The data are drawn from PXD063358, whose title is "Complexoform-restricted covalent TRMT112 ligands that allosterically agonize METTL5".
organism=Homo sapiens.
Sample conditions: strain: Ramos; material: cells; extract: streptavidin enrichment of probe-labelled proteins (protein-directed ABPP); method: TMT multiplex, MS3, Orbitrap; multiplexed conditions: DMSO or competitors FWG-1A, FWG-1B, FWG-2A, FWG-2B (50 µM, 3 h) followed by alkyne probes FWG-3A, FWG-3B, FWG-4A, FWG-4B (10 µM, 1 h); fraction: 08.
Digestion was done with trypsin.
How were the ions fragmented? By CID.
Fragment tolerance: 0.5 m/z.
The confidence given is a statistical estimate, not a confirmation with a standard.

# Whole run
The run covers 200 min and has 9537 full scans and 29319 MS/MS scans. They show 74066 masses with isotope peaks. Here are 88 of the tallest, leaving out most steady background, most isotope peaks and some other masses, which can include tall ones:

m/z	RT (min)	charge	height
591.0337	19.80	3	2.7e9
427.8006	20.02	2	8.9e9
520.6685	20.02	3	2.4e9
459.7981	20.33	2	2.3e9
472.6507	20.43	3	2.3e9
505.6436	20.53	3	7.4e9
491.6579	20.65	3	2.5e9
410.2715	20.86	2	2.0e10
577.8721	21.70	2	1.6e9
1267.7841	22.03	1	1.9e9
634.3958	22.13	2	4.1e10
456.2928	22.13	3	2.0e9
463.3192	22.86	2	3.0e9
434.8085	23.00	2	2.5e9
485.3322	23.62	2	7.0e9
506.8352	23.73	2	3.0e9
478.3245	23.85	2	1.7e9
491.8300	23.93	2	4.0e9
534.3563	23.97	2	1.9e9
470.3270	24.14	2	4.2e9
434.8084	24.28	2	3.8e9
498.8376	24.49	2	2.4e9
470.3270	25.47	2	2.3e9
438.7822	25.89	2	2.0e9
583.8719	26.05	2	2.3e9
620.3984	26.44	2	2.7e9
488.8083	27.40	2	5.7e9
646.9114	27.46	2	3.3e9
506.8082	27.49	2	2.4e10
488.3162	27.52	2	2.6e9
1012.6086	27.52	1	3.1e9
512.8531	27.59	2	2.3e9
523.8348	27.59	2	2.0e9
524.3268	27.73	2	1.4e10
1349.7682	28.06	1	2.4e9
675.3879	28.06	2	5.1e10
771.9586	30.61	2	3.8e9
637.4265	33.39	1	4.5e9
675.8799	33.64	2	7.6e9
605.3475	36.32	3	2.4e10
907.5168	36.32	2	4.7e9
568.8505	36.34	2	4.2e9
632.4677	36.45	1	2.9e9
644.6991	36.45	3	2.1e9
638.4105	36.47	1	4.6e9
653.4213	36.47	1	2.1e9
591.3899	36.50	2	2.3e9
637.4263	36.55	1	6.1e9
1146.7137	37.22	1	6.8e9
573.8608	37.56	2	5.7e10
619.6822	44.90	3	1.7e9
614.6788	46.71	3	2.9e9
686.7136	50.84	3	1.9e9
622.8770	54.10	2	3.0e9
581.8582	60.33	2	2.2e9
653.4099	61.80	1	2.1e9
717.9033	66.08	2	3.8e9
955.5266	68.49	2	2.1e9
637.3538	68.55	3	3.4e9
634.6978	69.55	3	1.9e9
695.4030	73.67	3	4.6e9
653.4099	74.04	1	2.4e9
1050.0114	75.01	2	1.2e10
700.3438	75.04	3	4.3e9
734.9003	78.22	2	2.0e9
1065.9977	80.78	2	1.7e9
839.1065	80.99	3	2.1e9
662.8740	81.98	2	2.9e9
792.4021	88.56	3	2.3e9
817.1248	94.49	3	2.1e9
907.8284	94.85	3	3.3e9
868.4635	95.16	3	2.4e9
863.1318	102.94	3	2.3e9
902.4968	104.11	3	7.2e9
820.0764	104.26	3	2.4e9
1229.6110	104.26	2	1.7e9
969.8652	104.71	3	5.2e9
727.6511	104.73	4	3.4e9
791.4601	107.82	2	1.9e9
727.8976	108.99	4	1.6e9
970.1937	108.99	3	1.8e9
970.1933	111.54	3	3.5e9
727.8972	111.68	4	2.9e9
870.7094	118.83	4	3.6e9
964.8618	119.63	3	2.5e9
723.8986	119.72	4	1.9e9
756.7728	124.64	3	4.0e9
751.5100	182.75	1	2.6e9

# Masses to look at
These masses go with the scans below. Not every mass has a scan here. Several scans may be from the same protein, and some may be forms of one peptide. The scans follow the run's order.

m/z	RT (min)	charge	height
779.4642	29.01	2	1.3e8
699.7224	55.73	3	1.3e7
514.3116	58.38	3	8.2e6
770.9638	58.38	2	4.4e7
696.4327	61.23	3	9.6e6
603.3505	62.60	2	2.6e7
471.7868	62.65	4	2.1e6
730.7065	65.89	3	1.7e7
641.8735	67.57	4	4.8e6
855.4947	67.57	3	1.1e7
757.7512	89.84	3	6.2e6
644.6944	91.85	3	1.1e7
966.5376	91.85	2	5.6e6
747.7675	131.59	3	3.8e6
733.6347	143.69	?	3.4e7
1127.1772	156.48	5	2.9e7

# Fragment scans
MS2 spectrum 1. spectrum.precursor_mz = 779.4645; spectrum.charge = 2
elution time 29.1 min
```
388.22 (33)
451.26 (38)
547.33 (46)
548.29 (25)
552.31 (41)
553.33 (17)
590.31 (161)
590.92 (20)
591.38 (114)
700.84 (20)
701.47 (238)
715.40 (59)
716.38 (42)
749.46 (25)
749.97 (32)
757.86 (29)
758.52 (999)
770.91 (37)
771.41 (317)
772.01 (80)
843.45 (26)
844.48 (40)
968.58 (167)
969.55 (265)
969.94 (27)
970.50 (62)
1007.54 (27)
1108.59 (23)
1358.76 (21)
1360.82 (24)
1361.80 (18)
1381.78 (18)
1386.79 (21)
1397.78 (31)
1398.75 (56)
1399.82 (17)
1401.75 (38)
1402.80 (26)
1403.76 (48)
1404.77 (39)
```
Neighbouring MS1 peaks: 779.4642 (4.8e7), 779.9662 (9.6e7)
Rank 1: [TMTpro]-REEFIQK[TMTpro] (0.75)
From: Signal recognition particle receptor subunit alpha (SRPRA, P08240), if the peptide is right
Annotated peaks: y1 451.26, y5 968.58, b2 590.31, b3-H2O 701.47, parent-NH3++ 771.41

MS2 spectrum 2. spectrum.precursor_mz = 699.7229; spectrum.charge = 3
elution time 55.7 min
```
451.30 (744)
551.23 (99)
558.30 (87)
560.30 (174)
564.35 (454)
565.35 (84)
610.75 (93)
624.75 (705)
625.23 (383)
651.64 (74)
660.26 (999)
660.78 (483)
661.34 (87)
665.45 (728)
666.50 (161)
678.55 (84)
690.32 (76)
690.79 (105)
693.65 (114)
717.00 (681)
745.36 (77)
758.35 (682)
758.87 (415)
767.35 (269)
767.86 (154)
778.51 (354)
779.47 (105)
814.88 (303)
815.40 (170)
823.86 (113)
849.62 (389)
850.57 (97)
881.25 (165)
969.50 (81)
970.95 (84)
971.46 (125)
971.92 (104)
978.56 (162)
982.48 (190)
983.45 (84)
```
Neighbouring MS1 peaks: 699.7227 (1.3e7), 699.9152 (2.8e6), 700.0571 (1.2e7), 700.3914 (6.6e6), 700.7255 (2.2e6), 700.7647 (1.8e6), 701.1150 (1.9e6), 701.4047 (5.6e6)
Rank 1: [TMTpro]-GGNNSFTHEALTLK[TMTpro] (0.99)
From: Signal recognition particle receptor subunit alpha (SRPRA, P08240)
Annotated peaks: y1 451.30, y2 564.35, y3 665.45, y4 778.51, y5 849.62, y6 978.56, y7++ 558.30, b7 982.48, b9++ 624.75, b10++ 660.26, b11++ 717.00, b12++ 767.35, b13++ 823.86, b8-H2O++ 551.23, b12-H2O++ 758.35, b13-H2O++ 814.88, b8++ or y12+++ 560.30, parent-H2O+++ 693.65, y2 iso1 565.35, y3 iso1 666.50, y4 iso1 779.47, y5 iso1 850.57, b7 iso1 983.45

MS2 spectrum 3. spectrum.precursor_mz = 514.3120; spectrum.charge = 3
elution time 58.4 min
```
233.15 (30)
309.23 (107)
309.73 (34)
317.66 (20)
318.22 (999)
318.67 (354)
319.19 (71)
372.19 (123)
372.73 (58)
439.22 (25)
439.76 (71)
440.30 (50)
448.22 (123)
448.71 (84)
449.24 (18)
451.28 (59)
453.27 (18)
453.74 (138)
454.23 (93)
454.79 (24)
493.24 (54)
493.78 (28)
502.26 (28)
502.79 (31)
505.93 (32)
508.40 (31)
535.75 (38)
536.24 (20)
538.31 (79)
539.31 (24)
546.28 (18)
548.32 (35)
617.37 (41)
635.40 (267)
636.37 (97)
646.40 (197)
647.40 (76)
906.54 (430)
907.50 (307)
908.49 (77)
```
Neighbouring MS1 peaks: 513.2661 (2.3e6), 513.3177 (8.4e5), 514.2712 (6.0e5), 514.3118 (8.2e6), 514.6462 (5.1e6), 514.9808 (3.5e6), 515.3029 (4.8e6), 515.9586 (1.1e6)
Rank 1: [TMTpro]-VLEPYPSK[TMTpro] (0.95)
From: Leucine--tRNA ligase, cytoplasmic (LARS1, Q9P2J5)
Annotated peaks: y1 451.28, y2 538.31, y3 635.40, y3++ 318.22, y5++ 448.22, b3 646.40, b4++ 372.19, b5 906.54, b5++ 453.74, b6++ 502.26, y3-H2O 617.37, y5-H2O++ 439.22, b6-H2O++ 493.24, y2 iso1 539.31, y3 iso1 636.37, b3 iso1 647.40, b5 iso1 907.50

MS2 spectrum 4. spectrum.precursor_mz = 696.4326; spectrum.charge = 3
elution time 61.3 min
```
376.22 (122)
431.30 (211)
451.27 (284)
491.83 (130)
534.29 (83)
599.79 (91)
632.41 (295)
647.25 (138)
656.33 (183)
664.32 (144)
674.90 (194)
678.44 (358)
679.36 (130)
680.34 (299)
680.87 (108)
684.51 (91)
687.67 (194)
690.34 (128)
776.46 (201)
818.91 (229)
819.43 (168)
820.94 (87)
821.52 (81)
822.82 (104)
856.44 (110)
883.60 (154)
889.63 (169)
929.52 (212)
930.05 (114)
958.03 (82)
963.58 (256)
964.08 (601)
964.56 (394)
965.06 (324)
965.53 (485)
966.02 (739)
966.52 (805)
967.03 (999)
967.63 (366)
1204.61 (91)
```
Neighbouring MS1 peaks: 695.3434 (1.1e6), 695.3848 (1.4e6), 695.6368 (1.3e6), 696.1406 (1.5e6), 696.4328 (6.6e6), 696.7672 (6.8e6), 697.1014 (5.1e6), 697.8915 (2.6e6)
Rank 1: [TMTpro]-AASLELSEVK[TMTpro]K[TMTpro] (0.99)
From: Golgin subfamily A member 3 (GOLGA3, Q08378)
Annotated peaks: y1 451.27, y2 883.60, y3++ 491.83, y5++ 599.79, y6++ 656.33, y9++ 820.94, y10++ 856.44, b1 376.22, b3 534.29, b5 776.46, b6 889.63, b9 1204.61, b10++ 818.91

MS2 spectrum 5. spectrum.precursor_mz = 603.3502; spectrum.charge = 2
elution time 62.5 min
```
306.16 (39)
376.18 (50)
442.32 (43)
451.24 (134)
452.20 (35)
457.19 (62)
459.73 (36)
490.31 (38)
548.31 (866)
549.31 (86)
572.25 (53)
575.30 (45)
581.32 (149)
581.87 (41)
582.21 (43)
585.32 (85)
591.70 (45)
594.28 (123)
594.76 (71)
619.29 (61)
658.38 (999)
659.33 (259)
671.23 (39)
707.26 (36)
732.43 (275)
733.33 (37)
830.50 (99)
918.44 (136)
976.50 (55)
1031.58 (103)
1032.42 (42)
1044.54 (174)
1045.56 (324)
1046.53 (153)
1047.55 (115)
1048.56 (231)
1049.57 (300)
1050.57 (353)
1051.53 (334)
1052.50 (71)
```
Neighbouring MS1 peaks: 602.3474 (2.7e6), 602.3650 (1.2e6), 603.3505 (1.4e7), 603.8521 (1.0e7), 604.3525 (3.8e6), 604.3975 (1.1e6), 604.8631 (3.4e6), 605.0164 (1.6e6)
Rank 1: [TMTpro]-AGDALWLR (0.99)
From: Fermitin family homolog 3 (FERMT3, Q86UX7)
Annotated peaks: y5 658.38, y7 830.50, b1 376.18, b3 548.31, b4 619.29, b5 732.43, b6 918.44, b7 1031.58, y3-NH3 457.19, parent-H2O++ 594.28, b3 iso1 549.31, y5 iso1 659.33, b5 iso1 733.33, b7 iso1 1032.42

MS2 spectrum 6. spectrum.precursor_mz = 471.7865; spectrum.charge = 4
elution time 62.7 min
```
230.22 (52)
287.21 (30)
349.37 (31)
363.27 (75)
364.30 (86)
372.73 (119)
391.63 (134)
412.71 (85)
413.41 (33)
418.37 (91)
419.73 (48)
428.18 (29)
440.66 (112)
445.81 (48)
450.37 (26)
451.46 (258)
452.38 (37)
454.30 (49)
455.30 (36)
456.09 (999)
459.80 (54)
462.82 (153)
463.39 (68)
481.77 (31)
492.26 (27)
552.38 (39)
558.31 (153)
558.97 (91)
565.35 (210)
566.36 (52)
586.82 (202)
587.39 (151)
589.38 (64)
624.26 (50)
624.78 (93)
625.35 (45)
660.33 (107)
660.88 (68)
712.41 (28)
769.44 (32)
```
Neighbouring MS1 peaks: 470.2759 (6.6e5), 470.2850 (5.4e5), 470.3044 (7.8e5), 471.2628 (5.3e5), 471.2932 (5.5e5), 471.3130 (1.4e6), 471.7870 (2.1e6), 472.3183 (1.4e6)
Rank 1: [TMTpro]-LFFGPQHRPVILR (0.98)
From: Fermitin family homolog 3 (FERMT3, Q86UX7)
Annotated peaks: y7++ 445.81, y9++ 558.31, y9+++ 372.73, y10++ 586.82, y10+++ 391.63, y11++ 660.33, y11+++ 440.66, b1 418.37, b2 565.35, b3 712.41, b4 769.44

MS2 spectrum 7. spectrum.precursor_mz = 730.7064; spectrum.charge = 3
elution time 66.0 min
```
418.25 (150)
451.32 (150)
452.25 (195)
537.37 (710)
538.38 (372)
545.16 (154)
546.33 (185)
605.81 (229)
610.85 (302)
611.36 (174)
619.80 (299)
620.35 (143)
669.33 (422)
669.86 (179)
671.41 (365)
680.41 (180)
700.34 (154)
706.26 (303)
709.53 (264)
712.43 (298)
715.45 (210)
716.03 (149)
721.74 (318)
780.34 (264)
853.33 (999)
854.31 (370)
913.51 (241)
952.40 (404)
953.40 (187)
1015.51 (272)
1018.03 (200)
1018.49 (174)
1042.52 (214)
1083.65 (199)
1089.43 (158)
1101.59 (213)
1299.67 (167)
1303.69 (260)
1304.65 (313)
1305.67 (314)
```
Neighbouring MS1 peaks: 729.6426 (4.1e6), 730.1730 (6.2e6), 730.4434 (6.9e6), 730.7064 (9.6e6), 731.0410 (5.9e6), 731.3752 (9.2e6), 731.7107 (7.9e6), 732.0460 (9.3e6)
Rank 1: [TMTpro]-VAPVLETSHVFC[Carbamidomethyl]C[Carbamidomethyl]PNR (0.90)
From: Elongator complex protein 2 (ELP2, Q6IA86)
Annotated peaks: y4 546.33, y5 706.26, y6 853.33, y7 952.40, y8 1089.43, y8++ 545.16, b4 671.41, b6 913.51, b8 1101.59, b9++ 619.80, b10++ 669.33, b8-H2O 1083.65, b9-H2O++ 610.85, y6 iso1 854.31, y7 iso1 953.40

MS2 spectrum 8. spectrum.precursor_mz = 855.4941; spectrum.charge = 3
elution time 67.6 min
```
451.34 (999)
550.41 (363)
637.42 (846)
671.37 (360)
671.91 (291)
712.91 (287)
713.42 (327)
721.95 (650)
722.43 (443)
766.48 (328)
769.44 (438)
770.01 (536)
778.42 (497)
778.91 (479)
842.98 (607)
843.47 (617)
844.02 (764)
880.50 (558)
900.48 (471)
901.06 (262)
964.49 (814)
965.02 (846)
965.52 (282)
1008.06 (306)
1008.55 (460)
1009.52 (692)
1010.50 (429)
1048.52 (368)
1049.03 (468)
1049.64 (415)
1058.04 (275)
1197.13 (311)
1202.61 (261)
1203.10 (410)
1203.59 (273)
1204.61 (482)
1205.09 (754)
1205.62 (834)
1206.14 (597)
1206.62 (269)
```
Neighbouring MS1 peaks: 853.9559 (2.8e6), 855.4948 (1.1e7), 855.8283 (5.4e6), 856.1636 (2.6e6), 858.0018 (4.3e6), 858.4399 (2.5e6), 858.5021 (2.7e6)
Rank 1: [TMTpro]-LK[TMTpro]ENTFTIENESVK[TMTpro] (0.99)
From: Elongator complex protein 2 (ELP2, Q6IA86)
Annotated peaks: y1 451.34, y2 550.41, y3 637.42, y4 766.48, y5 880.50, y6 1009.52, b6++ 671.37, b7++ 721.95, b8++ 778.42, b9++ 843.47, b10++ 900.48, b11++ 965.02, b12++ 1008.55, b13++ 1058.04, b7-H2O++ 712.91, y6 iso1 1010.50

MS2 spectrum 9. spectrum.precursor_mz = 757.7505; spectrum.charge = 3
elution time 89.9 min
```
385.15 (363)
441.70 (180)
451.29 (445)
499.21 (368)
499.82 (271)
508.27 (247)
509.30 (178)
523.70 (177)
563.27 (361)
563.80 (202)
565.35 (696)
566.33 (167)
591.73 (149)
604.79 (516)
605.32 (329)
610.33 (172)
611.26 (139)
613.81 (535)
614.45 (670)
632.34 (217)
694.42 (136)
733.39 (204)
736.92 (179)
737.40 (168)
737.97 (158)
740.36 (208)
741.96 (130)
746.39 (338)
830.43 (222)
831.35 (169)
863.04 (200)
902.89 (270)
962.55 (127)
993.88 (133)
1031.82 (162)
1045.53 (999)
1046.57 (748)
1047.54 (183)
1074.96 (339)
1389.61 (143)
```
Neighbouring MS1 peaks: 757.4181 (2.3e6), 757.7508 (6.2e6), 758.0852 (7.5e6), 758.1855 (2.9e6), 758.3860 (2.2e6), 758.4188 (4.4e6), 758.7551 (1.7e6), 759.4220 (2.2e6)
Rank 1: [TMTpro]-LVDHIDQTPGFSLQQLR (0.90)
From: ATP-dependent RNA helicase DDX51 (DDX51, Q8N8A6)
Annotated peaks: y9 1045.53, y9++ 523.70, y12 1389.61, b3 632.34, b4++ 385.15, b5++ 441.70, b7++ 563.27, b8++ 613.81, b8-H2O++ 604.79, b6++ or b2-H2O 499.21, y9 iso1 1046.57

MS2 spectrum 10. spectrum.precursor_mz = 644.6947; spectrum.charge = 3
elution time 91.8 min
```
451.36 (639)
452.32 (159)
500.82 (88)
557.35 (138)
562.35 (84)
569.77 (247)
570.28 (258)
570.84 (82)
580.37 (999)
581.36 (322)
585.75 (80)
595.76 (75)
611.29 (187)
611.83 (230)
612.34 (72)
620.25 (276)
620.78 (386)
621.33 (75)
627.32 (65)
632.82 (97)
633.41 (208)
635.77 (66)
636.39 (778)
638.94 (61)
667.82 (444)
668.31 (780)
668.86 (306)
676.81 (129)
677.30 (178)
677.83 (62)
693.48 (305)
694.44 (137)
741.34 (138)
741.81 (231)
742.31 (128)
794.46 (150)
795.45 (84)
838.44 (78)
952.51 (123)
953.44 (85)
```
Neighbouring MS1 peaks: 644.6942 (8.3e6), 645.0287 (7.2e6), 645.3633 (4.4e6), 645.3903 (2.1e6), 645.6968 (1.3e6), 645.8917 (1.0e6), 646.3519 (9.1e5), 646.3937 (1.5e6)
Rank 1: [TMTpro]-EYLGANWTLEK[TMTpro] (0.99)
From: Nuclear pore complex protein Nup107 (NUP107, P57740)
Annotated peaks: y1 451.36, y2 580.37, y3 693.48, y4 794.46, y9++ 668.31, b5 838.44, b6 952.51, b7++ 570.28, b8++ 620.78, b9++ 676.81, b10++ 741.34, y2-H2O 562.35, parent-H2O+++ 638.94, y1 iso1 452.32, y2 iso1 581.36, y3 iso1 694.44, y4 iso1 795.45, b6 iso1 953.44

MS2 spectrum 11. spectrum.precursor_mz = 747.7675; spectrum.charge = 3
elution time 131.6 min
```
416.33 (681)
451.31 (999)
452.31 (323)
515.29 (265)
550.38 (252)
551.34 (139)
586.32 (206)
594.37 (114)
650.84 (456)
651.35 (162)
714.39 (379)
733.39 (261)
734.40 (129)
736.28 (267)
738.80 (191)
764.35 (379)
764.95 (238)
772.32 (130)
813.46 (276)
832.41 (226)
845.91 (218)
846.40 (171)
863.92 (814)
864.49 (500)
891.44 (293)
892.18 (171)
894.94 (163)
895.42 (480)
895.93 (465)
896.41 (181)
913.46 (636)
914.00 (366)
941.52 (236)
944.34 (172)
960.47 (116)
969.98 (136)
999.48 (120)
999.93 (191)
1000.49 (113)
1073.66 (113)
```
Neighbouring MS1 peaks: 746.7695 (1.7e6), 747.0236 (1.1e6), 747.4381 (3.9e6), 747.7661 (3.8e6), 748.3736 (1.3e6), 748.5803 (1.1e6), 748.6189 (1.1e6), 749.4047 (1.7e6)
Rank 1: [TMTpro]-EADLVQLNLQVQAVLQR (0.99)
From: Golgin subfamily A member 3 (GOLGA3, Q08378)
Annotated peaks: y3 416.33, y4 515.29, y5 586.32, y6 714.39, y7 813.46, y8 941.52, b4 733.39, b5 832.41, b6 960.47, b7 1073.66, b8++ 594.37, b9++ 650.84, b11++ 764.35, b13++ 863.92, b14++ 913.46, b15++ 969.98, b4 iso1 734.40

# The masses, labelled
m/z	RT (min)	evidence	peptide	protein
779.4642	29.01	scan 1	[TMTpro]-REEFIQK[TMTpro] (uncertain)	SRPRA, if the peptide is right
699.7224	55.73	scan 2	[TMTpro]-GGNNSFTHEALTLK[TMTpro]	SRPRA
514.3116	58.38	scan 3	[TMTpro]-VLEPYPSK[TMTpro]	LARS1
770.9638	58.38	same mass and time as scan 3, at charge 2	[TMTpro]-VLEPYPSK[TMTpro]	LARS1
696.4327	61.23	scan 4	[TMTpro]-AASLELSEVK[TMTpro]K[TMTpro]	GOLGA3
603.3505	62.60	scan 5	[TMTpro]-AGDALWLR	FERMT3
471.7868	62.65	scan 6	[TMTpro]-LFFGPQHRPVILR	FERMT3
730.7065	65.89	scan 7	[TMTpro]-VAPVLETSHVFC[Carbamidomethyl]C[Carbamidomethyl]PNR	ELP2
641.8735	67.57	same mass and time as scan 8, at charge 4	[TMTpro]-LK[TMTpro]ENTFTIENESVK[TMTpro]	ELP2
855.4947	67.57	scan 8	[TMTpro]-LK[TMTpro]ENTFTIENESVK[TMTpro]	ELP2
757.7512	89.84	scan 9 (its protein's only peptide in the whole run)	[TMTpro]-LVDHIDQTPGFSLQQLR	DDX51 (rests on one peptide)
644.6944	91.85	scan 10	[TMTpro]-EYLGANWTLEK[TMTpro]	NUP107
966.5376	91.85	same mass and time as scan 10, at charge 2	[TMTpro]-EYLGANWTLEK[TMTpro]	NUP107
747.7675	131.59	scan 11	[TMTpro]-EADLVQLNLQVQAVLQR	GOLGA3
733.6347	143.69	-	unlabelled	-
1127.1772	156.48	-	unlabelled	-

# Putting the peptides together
- Scans 4 and 11: 2 peptides of Golgin subfamily A member 3 (GOLGA3, Q08378). These scans cover residues 1146-1162 and 1211-1221 of its 1498 residues.
- Scans 5 and 6: 2 peptides of Fermitin family homolog 3 (FERMT3, Q86UX7). These scans cover residues 91-103 and 243-250 of its 667 residues.
- Scans 7 and 8: 2 peptides of Elongator complex protein 2 (ELP2, Q6IA86). These scans cover residues 2-17 and 255-268 of its 826 residues.